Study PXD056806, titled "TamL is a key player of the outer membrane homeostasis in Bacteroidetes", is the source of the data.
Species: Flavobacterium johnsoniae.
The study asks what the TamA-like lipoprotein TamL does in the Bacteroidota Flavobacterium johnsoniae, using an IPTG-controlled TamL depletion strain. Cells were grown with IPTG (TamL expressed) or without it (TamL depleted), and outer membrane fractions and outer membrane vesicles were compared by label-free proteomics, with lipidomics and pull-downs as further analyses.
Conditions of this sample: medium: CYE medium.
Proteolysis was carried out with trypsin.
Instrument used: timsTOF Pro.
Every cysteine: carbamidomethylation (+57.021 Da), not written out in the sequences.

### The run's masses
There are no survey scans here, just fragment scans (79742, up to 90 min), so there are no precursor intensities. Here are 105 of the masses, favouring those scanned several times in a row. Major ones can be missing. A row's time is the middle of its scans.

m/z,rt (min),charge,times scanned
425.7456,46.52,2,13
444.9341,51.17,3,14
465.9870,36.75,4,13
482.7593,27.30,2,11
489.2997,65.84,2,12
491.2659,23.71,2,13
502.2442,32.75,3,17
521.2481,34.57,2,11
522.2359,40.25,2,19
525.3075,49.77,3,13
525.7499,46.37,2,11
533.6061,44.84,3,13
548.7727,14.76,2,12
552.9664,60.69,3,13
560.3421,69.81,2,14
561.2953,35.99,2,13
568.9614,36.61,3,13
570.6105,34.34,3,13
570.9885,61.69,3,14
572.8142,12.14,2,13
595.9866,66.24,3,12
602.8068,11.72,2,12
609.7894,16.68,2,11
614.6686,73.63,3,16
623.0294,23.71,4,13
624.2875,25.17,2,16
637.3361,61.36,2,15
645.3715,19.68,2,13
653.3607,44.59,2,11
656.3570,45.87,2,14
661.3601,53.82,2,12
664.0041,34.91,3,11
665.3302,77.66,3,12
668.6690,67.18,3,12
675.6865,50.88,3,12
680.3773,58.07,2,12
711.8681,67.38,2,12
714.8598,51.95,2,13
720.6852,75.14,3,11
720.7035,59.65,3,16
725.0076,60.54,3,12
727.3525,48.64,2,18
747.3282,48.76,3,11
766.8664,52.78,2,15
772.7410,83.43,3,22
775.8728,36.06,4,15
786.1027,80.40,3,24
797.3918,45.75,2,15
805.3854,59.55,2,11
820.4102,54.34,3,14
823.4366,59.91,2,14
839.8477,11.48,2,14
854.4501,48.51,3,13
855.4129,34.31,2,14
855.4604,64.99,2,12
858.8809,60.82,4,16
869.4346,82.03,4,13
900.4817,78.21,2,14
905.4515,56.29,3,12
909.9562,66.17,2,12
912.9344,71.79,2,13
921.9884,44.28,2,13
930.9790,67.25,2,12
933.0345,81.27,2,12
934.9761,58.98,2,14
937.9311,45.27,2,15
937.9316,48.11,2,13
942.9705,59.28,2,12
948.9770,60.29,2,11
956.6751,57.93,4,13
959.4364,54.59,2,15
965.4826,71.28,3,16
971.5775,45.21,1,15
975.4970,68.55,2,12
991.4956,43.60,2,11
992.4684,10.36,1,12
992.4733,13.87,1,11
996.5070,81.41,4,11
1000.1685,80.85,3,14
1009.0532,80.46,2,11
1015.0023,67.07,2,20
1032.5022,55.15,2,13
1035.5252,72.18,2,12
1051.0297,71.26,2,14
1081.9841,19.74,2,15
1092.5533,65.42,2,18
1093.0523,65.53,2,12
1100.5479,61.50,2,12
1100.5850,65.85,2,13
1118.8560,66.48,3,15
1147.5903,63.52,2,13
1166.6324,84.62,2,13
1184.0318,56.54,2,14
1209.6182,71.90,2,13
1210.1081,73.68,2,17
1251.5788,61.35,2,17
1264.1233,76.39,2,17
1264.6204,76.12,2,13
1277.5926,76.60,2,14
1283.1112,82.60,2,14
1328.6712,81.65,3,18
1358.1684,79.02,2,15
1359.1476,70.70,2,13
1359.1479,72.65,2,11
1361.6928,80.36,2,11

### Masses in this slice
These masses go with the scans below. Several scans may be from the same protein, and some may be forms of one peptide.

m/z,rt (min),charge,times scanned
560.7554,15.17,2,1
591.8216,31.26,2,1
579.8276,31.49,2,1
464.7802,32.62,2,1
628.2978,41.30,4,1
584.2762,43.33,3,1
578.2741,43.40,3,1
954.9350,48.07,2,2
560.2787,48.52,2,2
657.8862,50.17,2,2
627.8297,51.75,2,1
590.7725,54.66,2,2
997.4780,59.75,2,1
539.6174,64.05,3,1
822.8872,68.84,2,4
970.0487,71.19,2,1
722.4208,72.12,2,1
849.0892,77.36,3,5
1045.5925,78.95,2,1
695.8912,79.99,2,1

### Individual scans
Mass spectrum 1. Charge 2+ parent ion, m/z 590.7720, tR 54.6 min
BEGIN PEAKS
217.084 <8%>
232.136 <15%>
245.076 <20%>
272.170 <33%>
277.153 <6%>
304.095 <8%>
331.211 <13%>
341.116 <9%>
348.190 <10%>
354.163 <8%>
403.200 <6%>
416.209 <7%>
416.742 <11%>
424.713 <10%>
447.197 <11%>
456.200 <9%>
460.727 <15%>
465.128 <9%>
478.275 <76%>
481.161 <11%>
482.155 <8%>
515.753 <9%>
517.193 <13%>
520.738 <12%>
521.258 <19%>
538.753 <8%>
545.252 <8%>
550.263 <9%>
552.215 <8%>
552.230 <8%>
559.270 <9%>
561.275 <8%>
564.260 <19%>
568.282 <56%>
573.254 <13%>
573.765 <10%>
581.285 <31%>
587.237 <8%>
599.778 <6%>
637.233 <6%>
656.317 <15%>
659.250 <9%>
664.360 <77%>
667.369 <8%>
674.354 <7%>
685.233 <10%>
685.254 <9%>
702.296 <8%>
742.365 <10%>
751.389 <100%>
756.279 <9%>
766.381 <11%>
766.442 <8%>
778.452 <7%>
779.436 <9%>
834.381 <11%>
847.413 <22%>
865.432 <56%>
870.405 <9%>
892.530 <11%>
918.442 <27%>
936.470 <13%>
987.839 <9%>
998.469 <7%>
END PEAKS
Likeliest peptide: DEANSWFVGR (99%)
Source protein: SusC-like TonB-dependent receptor (Fjoh_3882, A5FD25)
Annotation: 217.084 is a2, 232.136 is y2, 245.076 is b2, 331.211 is y3, 424.713 is y7-NH3^2+, 478.275 is y4, 517.193 is b5, 664.360 is y5, 685.254 is b6-H2O, 751.389 is y6, 847.413 is y7-H2O, 865.432 is y7, 918.442 is y8-H2O, 936.470 is y8

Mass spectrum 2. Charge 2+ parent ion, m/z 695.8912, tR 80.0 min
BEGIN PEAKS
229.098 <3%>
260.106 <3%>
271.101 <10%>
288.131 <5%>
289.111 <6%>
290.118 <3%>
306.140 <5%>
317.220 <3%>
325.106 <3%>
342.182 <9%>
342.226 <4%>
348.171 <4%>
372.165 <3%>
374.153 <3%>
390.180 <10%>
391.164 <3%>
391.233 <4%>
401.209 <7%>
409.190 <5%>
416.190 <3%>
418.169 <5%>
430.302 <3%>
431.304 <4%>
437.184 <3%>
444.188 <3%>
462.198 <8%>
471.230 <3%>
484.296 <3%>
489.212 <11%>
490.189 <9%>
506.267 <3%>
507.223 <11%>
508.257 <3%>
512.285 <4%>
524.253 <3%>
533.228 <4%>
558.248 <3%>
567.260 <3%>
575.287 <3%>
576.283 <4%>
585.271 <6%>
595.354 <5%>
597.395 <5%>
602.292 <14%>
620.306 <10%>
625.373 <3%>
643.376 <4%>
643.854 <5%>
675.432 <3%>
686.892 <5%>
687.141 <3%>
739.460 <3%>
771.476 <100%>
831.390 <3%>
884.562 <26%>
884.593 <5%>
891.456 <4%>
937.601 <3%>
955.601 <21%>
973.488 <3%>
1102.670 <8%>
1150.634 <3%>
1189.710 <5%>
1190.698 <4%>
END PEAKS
Likeliest peptide: SNSFAIPMILGIK (99%)
Source protein: DUF6089 domain-containing protein (SAMN05444388_101220, A0A1M5G1Z7)
Annotation: 271.101 is b3-H2O, 289.111 is b3, 317.220 is y3, 342.182 is int. IPM, 418.169 is b4-H2O, 430.302 is y4, 489.212 is b5-H2O, 490.189 is b5-NH3, 507.223 is b5, 595.354 is y11^2+, 602.292 is b6-H2O, 620.306 is b6, 625.373 is int. PMILGI, 643.376 is y12-H2O^2+, 643.854 is y12-NH3^2+, 686.892 is precursor-H2O^2+, 771.476 is y7, 884.562 is y8, 955.601 is y9, 1102.670 is y10, 1189.710 is y11

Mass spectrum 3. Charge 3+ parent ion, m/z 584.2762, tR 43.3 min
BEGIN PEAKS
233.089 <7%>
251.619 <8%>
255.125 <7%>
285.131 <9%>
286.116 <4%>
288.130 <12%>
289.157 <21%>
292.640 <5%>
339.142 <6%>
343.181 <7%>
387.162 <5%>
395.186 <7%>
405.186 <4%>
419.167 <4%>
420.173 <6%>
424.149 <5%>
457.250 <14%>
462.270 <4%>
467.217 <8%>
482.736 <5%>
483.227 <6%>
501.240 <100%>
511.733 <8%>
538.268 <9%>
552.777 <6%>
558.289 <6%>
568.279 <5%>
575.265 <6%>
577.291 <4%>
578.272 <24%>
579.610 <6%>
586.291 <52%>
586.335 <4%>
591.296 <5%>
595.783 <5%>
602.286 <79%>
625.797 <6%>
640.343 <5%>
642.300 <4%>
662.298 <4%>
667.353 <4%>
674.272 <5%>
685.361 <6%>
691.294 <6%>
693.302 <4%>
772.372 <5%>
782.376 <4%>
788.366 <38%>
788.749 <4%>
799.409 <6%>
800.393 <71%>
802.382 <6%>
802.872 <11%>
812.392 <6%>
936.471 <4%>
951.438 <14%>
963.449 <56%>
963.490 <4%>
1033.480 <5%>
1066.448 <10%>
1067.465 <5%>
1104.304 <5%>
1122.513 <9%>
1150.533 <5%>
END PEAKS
Likeliest peptide: RSNVEVDYWTPDNR (99%)
Source protein: SusC-like TonB-dependent receptor (Fjoh_3882, A5FD25)
Annotation: 289.157 is y2, 292.640 is y5-H2O^2+, 343.181 is b6^2+, 387.162 is y3-NH3, 457.250 is b4, 467.217 is y7-H2O^2+, 483.227 is y4-H2O, 501.240 is y4, 568.279 is b5-H2O, 575.265 is b9^2+, 578.272 is precursor-H2O^3+, 586.291 is b5, 602.286 is y5, 625.797 is b10^2+, 667.353 is b6-H2O, 685.361 is b6, 782.376 is b7-H2O, 788.366 is y6, 800.393 is b7, 951.438 is y7, 963.449 is b8, 1066.448 is y8

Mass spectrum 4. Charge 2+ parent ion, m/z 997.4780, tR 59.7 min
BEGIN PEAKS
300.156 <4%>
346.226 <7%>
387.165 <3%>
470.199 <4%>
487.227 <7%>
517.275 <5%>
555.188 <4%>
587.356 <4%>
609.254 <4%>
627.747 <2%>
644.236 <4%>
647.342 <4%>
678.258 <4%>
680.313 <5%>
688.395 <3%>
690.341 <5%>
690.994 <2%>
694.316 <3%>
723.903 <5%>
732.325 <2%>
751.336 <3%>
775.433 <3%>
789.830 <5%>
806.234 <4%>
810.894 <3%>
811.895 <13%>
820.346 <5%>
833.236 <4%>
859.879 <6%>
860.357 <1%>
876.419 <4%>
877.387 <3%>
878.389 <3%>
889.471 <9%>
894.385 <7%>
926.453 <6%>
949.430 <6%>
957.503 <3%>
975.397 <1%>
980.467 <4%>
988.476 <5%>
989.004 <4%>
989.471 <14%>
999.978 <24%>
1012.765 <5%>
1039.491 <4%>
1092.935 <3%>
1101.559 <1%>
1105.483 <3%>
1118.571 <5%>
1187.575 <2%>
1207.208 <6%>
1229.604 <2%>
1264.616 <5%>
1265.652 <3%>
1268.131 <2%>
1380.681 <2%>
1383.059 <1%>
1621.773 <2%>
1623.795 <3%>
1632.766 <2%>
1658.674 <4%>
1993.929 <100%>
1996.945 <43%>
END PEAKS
Likeliest peptide: ELMNQNFNNNSTEILGR (90%)
Source protein: SusC-like TonB-dependent receptor (Fjoh_1924, A5FIL8)
Annotation: 470.199 is b4-H2O, 587.356 is y5, 688.395 is y6, 775.433 is y7, 810.894 is y14^2+, 860.357 is b7-NH3, 876.419 is y15^2+, 877.387 is b7, 878.389 is b7 isotope, 889.471 is y8, 988.476 is precursor-H2O^2+, 1105.483 is b9, 1264.616 is y11

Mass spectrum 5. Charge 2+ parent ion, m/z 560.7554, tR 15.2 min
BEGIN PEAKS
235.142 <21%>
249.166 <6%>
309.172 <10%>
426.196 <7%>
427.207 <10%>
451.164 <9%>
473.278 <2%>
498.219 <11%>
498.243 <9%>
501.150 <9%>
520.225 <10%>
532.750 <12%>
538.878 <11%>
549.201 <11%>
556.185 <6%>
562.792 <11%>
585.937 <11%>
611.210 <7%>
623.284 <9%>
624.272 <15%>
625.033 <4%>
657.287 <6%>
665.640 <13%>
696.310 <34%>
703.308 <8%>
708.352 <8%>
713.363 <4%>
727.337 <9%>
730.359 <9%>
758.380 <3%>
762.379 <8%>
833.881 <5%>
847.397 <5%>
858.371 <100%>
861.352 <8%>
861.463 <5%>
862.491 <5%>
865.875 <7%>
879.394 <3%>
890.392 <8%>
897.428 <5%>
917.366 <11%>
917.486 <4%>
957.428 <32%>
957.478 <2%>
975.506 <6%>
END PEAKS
Likeliest peptide: YVYACTDTK (90%)
Source protein: 6-phosphogluconolactonase (Fjoh_4700, A5FAR3)
Annotation: 235.142 is a2, 426.196 is b3, 624.272 is y5, 858.371 is y7, 957.428 is y8

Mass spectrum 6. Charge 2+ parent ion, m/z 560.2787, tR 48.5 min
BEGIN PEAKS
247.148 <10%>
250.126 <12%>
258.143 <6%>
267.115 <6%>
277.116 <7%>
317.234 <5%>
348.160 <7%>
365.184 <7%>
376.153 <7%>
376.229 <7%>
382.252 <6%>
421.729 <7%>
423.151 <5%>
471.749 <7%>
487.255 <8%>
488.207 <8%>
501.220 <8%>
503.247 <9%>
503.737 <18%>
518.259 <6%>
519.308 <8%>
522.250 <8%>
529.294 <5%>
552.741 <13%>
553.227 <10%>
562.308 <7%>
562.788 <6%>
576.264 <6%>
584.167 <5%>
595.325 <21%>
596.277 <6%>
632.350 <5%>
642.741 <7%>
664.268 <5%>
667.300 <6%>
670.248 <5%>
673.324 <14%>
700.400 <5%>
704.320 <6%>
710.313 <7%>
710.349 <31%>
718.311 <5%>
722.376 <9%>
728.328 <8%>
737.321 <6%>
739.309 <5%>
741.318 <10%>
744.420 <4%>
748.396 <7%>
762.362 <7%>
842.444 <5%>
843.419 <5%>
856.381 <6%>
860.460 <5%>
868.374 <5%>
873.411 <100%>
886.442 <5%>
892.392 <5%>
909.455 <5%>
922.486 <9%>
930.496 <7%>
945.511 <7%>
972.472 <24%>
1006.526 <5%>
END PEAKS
Likeliest peptide: FVYDGSYIR (98%)
Source protein: SusC-like TonB-dependent receptor (Fjoh_4194, A5FC74)
Annotation: 247.148 is b2, 423.151 is int. YDGS, 595.325 is y5, 710.349 is y6, 856.381 is y7-NH3, 873.411 is y7, 972.472 is y8

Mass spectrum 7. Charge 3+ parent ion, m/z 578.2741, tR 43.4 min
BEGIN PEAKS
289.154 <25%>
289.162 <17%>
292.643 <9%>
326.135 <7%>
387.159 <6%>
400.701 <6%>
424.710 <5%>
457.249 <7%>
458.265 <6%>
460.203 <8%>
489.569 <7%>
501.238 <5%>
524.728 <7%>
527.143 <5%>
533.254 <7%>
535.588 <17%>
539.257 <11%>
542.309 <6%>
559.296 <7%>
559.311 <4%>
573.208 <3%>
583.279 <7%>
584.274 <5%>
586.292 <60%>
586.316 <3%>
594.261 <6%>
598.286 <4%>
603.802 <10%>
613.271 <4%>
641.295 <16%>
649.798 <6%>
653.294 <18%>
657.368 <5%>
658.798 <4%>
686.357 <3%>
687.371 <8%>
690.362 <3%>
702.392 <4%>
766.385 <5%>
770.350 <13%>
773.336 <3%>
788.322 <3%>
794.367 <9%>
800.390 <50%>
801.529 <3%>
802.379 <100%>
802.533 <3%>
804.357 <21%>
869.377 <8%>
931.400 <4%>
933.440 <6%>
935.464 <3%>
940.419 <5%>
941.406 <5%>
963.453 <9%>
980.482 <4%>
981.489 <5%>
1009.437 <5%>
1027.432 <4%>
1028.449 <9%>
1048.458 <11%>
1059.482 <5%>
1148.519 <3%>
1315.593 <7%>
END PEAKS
Against scan 3, the neutral mass is about 18.01 Da lighter. Shared peaks include that scan's b4, b5, b7, b8, y2 and y4. Shifted by that mass: scan 3's y5 to 584.274, y6 to 770.350, y8 to 1048.458.
Likeliest peptide: RSNVEVDYWT[Dehydrated]PDNR (90%)
Source protein: SusC-like TonB-dependent receptor (Fjoh_3882, A5FD25)
Annotation: 289.162 is y2, 292.643 is y5^2+, 387.159 is y3-NH3, 400.701 is b7^2+, 457.249 is b4, 501.238 is y4, 524.728 is y8^2+, 584.274 is y5, 586.292 is b5, 770.350 is y6, 800.390 is b7, 935.464 is a8, 963.453 is b8, 1048.458 is y8

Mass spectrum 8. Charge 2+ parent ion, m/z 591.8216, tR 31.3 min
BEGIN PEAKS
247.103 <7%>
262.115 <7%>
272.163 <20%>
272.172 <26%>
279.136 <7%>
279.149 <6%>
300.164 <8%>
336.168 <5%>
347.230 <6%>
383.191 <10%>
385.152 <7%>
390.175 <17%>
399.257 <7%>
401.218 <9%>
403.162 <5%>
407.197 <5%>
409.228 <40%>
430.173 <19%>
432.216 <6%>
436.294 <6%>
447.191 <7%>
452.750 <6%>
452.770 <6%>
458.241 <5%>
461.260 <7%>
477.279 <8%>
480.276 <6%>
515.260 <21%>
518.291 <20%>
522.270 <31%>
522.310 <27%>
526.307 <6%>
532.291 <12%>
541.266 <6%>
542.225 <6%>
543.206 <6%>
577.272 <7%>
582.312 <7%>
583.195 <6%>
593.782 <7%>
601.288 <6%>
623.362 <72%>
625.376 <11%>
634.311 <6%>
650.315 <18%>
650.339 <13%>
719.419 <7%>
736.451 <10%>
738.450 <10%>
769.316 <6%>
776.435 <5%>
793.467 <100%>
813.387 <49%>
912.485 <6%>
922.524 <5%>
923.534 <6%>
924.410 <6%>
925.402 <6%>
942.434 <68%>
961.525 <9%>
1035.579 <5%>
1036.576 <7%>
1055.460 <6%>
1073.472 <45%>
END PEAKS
Likeliest peptide: no confident match

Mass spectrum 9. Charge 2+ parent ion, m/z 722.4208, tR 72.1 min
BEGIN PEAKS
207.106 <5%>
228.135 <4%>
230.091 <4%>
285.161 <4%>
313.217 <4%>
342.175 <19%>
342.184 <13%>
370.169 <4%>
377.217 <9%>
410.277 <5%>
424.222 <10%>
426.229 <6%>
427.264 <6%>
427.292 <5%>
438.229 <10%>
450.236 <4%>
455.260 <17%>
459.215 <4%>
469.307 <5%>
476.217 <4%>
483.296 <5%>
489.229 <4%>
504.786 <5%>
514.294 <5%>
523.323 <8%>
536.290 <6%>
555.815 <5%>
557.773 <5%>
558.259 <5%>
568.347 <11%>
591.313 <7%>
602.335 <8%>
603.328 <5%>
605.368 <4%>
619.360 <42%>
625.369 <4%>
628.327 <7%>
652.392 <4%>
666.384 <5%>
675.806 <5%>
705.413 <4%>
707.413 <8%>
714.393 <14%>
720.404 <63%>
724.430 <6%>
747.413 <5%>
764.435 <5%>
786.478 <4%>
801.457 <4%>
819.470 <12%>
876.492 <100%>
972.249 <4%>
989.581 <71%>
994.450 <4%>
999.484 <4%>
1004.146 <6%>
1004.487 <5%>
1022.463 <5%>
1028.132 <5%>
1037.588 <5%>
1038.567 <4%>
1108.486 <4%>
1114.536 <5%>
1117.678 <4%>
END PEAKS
Likeliest peptide: INNLLGVTPIAYR (99%)
Source protein: Male sterility C-terminal domain protein (Fjoh_3741, A5FDG4)
Annotation: 228.135 is b2, 342.175 is b3, 427.264 is a4, 438.229 is b4-NH3, 455.260 is b4, 568.347 is b5, 602.335 is y5-NH3, 619.360 is y5, 625.369 is b6, 707.413 is b7-NH3, 720.404 is y6, 724.430 is b7, 801.457 is y7-H2O, 819.470 is y7, 876.492 is y8, 989.581 is y9

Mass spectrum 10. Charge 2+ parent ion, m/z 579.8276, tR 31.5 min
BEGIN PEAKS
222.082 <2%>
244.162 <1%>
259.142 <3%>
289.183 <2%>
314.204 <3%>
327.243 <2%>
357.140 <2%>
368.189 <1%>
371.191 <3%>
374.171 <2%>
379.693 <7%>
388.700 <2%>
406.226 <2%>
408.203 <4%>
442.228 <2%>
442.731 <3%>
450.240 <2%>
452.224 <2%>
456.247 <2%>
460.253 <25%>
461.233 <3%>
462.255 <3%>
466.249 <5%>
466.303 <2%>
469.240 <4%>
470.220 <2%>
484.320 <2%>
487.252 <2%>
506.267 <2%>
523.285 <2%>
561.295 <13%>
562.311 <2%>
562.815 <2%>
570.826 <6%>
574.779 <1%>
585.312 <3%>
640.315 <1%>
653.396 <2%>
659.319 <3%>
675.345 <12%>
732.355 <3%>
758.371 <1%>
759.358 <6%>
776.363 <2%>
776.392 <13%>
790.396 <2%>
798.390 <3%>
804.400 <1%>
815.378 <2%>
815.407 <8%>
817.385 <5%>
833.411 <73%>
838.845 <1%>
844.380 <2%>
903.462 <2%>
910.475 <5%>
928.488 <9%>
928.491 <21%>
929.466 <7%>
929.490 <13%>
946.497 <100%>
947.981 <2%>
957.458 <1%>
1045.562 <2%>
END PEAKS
Likeliest peptide: LVIGTNTPSTR (99%)
Source protein: SusC-like TonB-dependent receptor (Fjoh_3882, A5FD25)
Annotation: 259.142 is y2-NH3, 379.693 is y7-H2O^2+, 388.700 is y7^2+, 408.203 is y8-H2O^2+, 460.253 is y4, 466.303 is b5-H2O, 484.320 is b5, 523.285 is y10^2+, 561.295 is y5, 570.826 is precursor-H2O^2+, 675.345 is y6, 758.371 is y7-H2O, 759.358 is y7-NH3, 776.392 is y7, 815.407 is y8-H2O, 833.411 is y8, 928.488 is y9-H2O, 929.466 is y9-NH3, 946.497 is y9, 1045.562 is y10

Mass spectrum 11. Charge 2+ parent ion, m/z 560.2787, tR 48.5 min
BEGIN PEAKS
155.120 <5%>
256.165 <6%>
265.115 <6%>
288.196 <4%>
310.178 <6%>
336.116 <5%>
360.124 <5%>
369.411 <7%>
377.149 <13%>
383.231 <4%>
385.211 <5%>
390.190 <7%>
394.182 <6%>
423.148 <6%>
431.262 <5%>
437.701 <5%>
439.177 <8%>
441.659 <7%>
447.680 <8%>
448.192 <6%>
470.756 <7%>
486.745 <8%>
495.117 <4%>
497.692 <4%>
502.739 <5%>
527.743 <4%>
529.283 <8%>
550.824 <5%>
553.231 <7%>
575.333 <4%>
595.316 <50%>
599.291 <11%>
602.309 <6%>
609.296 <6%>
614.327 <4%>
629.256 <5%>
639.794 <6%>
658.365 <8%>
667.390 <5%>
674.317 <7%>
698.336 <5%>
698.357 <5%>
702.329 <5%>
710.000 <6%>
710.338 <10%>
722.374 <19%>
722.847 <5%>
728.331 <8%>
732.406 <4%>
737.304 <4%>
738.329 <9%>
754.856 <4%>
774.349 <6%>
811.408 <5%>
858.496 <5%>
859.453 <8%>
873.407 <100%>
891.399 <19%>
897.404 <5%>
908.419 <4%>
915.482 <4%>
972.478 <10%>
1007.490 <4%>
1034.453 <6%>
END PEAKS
Same precursor as scan 6 and at about the same time. Shared peaks include scan 6's y5, y6, y7 and y8.
Likeliest peptide: FVYDGSYIR (98%)
Source protein: SusC-like TonB-dependent receptor (Fjoh_4194, A5FC74)
Annotation: 336.116 is int. YDG, 423.148 is int. YDGS, 486.745 is y8^2+, 595.316 is y5, 710.338 is y6, 873.407 is y7, 972.478 is y8

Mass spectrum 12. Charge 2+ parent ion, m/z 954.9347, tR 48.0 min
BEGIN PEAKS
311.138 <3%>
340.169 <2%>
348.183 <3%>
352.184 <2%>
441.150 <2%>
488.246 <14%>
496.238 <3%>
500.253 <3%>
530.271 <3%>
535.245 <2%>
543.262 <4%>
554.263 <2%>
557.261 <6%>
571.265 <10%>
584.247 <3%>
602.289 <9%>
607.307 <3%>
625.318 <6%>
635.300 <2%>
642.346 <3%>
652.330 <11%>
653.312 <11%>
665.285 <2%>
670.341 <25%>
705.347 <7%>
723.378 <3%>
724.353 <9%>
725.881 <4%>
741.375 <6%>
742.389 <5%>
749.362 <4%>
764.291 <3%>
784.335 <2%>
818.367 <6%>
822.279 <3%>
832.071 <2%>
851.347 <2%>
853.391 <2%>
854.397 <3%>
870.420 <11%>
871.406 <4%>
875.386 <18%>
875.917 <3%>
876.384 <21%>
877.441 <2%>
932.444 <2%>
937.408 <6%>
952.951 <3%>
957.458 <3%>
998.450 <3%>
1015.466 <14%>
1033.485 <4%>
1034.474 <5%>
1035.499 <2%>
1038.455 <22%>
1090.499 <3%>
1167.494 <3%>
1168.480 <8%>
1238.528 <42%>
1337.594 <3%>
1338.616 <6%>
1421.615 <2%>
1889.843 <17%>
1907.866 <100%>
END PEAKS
Likeliest peptide: no reliable match
Some peaks fit a peptide that may have been co-isolated: ELVDNVAEYGDTNPDTR [z=2] - 488.246 is y4, 602.289 is y5, 670.341 is b6, 741.375 is b7, 818.367 is y7, 870.420 is b8, 875.386 is y8, 1033.485 is b9, 1038.455 is y9, 1090.499 is b10, 1167.494 is y10, 1238.528 is y11, 1337.594 is y12

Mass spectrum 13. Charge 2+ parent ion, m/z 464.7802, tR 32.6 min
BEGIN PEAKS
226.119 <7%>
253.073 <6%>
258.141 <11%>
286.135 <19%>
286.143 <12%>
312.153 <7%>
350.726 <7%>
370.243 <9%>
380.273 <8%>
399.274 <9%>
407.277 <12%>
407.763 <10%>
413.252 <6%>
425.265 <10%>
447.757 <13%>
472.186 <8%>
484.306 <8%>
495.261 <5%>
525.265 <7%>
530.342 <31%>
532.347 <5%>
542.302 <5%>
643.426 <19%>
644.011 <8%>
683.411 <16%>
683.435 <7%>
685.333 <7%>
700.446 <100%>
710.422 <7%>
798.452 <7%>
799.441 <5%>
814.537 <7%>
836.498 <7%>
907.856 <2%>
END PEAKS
Likeliest peptide: DLGINKLR (95%)
Source protein: SusC-like TonB-dependent receptor (Fjoh_3882, A5FD25)
Annotation: 258.141 is a3, 286.143 is b3, 350.726 is y6^2+, 399.274 is y3-NH3, 407.277 is y7^2+, 413.252 is int. GINK, 495.261 is b5-H2O, 530.342 is y4, 643.426 is y5, 683.411 is y6-NH3, 700.446 is y6

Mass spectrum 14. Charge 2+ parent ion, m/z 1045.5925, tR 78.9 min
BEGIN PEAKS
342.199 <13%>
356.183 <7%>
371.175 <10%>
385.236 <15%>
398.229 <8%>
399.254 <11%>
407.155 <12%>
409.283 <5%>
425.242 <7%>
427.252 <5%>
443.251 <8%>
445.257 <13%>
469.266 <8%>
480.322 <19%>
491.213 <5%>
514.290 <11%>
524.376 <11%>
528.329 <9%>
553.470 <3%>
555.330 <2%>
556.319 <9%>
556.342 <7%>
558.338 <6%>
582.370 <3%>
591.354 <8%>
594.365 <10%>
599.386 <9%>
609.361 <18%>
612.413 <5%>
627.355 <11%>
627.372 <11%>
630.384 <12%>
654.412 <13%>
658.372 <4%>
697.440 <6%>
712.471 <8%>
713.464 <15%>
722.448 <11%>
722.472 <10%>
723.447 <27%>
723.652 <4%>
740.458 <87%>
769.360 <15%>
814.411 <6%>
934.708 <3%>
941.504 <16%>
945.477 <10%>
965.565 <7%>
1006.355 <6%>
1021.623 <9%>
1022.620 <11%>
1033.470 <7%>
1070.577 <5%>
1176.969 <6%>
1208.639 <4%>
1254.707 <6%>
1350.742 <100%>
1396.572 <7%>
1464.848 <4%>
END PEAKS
Likeliest peptide: ESLLLAIPAIQPVQNENLK (90%)
Source protein: Peptidase family M23 (SAMN05444388_113100, A0A1M6S391)
Annotation: 425.242 is b4-H2O, 443.251 is b4, 556.342 is b5, 609.361 is b6-H2O, 627.355 is y11^2+, 627.372 is b6, 722.448 is b7-H2O, 740.458 is b7, 941.504 is y8, 1021.623 is b10, 1022.620 is b10 isotope, 1350.742 is y12

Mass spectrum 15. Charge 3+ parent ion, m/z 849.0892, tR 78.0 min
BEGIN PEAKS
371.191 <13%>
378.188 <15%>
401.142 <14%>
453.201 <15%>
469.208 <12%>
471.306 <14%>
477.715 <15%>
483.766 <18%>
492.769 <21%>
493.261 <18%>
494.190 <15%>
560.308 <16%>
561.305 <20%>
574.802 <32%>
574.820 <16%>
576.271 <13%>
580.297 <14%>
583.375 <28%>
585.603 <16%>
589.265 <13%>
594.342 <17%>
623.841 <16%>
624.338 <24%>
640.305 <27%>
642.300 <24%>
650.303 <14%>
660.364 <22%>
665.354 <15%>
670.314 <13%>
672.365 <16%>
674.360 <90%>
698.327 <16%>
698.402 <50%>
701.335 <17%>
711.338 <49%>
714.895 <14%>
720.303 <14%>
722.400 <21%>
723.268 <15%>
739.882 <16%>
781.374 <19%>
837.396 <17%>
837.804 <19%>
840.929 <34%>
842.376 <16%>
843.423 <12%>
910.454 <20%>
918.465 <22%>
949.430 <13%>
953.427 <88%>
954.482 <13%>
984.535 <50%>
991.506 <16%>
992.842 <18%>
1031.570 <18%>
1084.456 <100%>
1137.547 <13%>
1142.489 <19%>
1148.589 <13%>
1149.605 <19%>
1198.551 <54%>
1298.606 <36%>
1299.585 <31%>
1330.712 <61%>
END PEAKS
Likeliest peptide: no peptide assigned

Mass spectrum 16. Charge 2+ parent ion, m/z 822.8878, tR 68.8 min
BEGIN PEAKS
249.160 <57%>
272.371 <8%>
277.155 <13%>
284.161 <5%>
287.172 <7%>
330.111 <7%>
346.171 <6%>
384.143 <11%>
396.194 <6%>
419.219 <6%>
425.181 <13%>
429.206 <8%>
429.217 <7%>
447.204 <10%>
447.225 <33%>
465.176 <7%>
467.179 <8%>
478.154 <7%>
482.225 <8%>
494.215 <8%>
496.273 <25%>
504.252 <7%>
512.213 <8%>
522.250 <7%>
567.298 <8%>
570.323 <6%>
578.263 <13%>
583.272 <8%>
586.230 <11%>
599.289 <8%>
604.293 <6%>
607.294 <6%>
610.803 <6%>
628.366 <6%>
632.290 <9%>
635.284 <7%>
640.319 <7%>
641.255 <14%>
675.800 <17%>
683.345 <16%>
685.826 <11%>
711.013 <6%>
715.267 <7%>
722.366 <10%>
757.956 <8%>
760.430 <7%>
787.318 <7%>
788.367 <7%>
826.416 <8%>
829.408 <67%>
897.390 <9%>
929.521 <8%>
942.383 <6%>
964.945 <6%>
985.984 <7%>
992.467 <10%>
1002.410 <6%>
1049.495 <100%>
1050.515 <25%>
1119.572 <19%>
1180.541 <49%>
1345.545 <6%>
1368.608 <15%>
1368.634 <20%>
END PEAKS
Likeliest peptide: YISTMGYFDASYVK (90%)
Source protein: SusC-like TonB-dependent receptor (Fjoh_3882, A5FD25)
Annotation: 249.160 is a2, 277.155 is b2, 346.171 is b3-H2O, 447.225 is b4-H2O, 496.273 is y4, 578.263 is b5-H2O, 632.290 is y11-H2O^2+, 635.284 is b6-H2O, 675.800 is y12-H2O^2+, 829.408 is y7, 992.467 is y8, 1049.495 is y9, 1180.541 is y10, 1368.608 is y12

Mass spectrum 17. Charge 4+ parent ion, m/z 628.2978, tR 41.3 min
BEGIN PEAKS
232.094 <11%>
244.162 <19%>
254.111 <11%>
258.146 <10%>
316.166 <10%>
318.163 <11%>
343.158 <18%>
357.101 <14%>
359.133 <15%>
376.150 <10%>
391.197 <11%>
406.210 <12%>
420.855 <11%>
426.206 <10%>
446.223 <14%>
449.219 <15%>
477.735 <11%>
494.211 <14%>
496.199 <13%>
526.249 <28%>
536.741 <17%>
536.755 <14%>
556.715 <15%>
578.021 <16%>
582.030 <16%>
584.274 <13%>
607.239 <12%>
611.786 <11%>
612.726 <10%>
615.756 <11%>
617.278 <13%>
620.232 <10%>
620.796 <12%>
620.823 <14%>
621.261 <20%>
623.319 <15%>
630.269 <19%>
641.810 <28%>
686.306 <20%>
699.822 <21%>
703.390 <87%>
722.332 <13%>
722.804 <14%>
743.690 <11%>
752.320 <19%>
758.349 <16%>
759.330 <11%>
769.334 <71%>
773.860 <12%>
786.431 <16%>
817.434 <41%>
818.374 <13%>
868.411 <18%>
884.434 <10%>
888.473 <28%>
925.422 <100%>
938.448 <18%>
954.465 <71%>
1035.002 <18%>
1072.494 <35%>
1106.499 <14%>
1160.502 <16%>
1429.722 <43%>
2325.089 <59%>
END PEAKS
Likeliest peptide: none found

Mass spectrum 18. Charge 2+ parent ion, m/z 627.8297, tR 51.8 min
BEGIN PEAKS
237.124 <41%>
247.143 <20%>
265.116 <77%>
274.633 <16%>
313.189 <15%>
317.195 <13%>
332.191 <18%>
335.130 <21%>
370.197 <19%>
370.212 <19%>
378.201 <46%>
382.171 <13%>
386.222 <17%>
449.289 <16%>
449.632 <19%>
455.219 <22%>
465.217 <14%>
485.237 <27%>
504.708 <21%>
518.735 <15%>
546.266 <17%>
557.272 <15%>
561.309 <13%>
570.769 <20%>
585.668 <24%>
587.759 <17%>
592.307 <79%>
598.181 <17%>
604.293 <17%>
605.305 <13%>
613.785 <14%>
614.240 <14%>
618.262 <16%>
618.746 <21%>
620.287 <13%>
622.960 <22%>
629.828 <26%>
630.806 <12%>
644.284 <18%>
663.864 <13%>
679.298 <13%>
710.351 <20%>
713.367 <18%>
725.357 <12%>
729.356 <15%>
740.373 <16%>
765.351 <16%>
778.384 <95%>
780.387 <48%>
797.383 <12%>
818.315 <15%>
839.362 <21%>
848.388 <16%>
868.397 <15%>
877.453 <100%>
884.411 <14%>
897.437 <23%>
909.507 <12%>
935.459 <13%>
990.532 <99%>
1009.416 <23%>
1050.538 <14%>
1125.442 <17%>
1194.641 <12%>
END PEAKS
Likeliest peptide: TYIVWSSTAAR (99%)
Source protein: Phosphohistidine phosphatase (SAMN05444388_1025, A0A1M5IBK5)
Annotation: 237.124 is a2, 265.116 is b2, 317.195 is y3, 378.201 is b3, 592.307 is y6, 778.384 is y7, 877.453 is y8, 990.532 is y9

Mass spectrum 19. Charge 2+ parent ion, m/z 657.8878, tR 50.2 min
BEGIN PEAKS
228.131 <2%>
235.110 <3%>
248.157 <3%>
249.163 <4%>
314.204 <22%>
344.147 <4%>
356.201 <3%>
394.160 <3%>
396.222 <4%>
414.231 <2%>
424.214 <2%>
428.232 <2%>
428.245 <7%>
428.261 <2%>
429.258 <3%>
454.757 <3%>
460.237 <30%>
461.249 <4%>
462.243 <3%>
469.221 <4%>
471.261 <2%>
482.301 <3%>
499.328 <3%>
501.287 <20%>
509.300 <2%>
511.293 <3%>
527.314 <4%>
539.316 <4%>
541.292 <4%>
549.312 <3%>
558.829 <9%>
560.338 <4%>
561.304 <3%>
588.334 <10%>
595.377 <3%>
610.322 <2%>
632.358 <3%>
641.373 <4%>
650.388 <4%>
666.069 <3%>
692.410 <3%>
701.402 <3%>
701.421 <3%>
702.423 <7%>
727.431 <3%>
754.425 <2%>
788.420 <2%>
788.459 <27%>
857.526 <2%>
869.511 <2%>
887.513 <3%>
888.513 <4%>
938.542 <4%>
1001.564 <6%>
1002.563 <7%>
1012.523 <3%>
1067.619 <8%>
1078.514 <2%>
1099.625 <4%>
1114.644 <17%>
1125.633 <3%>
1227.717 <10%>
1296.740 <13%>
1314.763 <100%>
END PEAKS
Likeliest peptide: SIINVSLKPDTK (90%); alternatively TVINVSLKPDTK (10%)
More than one sequence is compatible with the scan.
Source protein: SusC-like TonB-dependent receptor (Fjoh_4194, A5FC74)
Annotation (first sequence): 228.131 is int. IN, 248.157 is y2, 314.204 is b3, 414.231 is int. INVS, 428.245 is b4, 428.261 is b8^2+, 460.237 is y4, 501.287 is y9^2+, 509.300 is b5-H2O, 527.314 is b5, 549.312 is y10-NH3^2+, 588.334 is y5, 701.421 is y6, 727.431 is b7, 788.459 is y7, 869.511 is y8-H2O, 887.513 is y8, 1001.564 is y9, 1002.563 is y9 isotope, 1067.619 is b10, 1114.644 is y10, 1227.717 is y11, 1314.763 is precursor

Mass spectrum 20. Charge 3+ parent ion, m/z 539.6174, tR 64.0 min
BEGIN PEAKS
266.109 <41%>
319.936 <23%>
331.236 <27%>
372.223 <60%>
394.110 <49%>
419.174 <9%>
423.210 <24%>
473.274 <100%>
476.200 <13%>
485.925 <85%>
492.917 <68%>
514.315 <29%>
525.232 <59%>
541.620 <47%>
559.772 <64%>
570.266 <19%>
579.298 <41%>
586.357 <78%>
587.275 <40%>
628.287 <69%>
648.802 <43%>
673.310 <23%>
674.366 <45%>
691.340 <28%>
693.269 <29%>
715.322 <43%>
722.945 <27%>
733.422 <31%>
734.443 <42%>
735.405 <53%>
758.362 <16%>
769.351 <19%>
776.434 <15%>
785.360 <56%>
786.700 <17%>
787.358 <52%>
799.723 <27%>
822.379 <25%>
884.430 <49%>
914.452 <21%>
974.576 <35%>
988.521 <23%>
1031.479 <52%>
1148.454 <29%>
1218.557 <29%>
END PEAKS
Likeliest peptide: LGDHFTNVFLTGPAK (90%)
Source protein: Diaminopimelate epimerase (dapF, A5FP09)
Annotation: 372.223 is y4, 473.274 is y5, 570.266 is b5, 586.357 is y6, 691.340 is b13-H2O^2+, 733.422 is y7, 785.360 is b7, 884.430 is b8, 1031.479 is b9

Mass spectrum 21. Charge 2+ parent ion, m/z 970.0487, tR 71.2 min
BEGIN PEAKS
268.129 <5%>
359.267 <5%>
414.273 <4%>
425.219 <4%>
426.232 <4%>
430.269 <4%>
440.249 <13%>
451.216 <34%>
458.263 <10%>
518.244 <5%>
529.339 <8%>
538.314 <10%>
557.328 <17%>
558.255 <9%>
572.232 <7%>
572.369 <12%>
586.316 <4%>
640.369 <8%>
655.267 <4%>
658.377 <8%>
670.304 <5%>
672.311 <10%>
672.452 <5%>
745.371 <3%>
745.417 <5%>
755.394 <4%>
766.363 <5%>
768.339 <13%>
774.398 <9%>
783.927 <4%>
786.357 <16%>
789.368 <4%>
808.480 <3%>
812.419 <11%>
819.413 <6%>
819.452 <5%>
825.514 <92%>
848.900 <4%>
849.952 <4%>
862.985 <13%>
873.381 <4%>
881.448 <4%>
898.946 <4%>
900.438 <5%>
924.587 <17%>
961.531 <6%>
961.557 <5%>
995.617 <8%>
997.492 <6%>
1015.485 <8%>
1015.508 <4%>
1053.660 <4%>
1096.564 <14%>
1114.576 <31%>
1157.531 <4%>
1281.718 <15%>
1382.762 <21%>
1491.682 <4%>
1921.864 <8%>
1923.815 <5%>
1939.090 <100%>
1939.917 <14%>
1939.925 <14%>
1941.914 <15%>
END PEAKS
Likeliest peptide: TISGVVTDGGGAVPGVNVIVK (99%)
Source protein: SusC-like TonB-dependent receptor (Fjoh_1924, A5FIL8)
Annotation: 359.267 is y3, 430.269 is a5, 440.249 is b5-H2O, 458.263 is b5, 557.328 is b6, 572.369 is y5, 640.369 is b7-H2O, 658.377 is b7, 755.394 is b8-H2O, 808.480 is y8-NH3, 812.419 is b9-H2O, 819.452 is y18^2+, 825.514 is y8, 862.985 is y19^2+, 924.587 is y9, 961.531 is precursor-NH3^2+, 995.617 is y10, 997.492 is b12-H2O, 1015.508 is b12, 1096.564 is b13-H2O, 1114.576 is b13, 1281.718 is y14, 1382.762 is y15, 1939.090 is precursor

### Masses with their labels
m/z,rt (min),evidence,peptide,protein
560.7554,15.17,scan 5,YVYACTDTK,6-phosphogluconolactonase (A5FAR3)
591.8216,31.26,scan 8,no label,-
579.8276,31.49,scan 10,LVIGTNTPSTR,SusC-like TonB-dependent receptor (A5FD25)
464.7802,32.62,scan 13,DLGINKLR,SusC-like TonB-dependent receptor (A5FD25)
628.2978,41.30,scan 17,no label,-
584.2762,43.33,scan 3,RSNVEVDYWTPDNR,SusC-like TonB-dependent receptor (A5FD25)
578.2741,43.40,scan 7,RSNVEVDYWT[Dehydrated]PDNR,SusC-like TonB-dependent receptor (A5FD25)
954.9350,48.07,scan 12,no label,-
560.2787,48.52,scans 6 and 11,FVYDGSYIR,SusC-like TonB-dependent receptor (A5FC74)
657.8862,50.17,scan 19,SIINVSLKPDTK,SusC-like TonB-dependent receptor (A5FC74)
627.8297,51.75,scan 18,TYIVWSSTAAR,Phosphohistidine phosphatase (A0A1M5IBK5)
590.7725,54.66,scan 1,DEANSWFVGR,SusC-like TonB-dependent receptor (A5FD25)
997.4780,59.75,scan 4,ELMNQNFNNNSTEILGR,SusC-like TonB-dependent receptor (A5FIL8)
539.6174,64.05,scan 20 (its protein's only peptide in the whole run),LGDHFTNVFLTGPAK,dapF (rests on one peptide)
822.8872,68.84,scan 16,YISTMGYFDASYVK,SusC-like TonB-dependent receptor (A5FD25)
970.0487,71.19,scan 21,TISGVVTDGGGAVPGVNVIVK,SusC-like TonB-dependent receptor (A5FIL8)
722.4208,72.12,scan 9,INNLLGVTPIAYR,Male sterility C-terminal domain protein (A5FDG4)
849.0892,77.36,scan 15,no label,-
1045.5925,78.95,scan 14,ESLLLAIPAIQPVQNENLK,Peptidase family M23 (A0A1M6S391)
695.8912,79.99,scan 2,SNSFAIPMILGIK,DUF6089 domain-containing protein (A0A1M5G1Z7)

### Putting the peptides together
- Scans 1, 3, 7, 10, 13 and 16: 5 peptides of SusC-like TonB-dependent receptor (Fjoh_3882, A5FD25). These scans cover residues 772-781, 899-912, 930-943, 960-967 and 1010-1020 of its 1030 residues.
- Scans 4 and 21: 2 peptides of SusC-like TonB-dependent receptor (Fjoh_1924, A5FIL8). These scans cover residues 26-46 and 909-925 of its 1035 residues.
- Scans 6, 11 and 19: 2 peptides of SusC-like TonB-dependent receptor (Fjoh_4194, A5FC74). These scans cover residues 96-107 and 912-920 of its 1000 residues.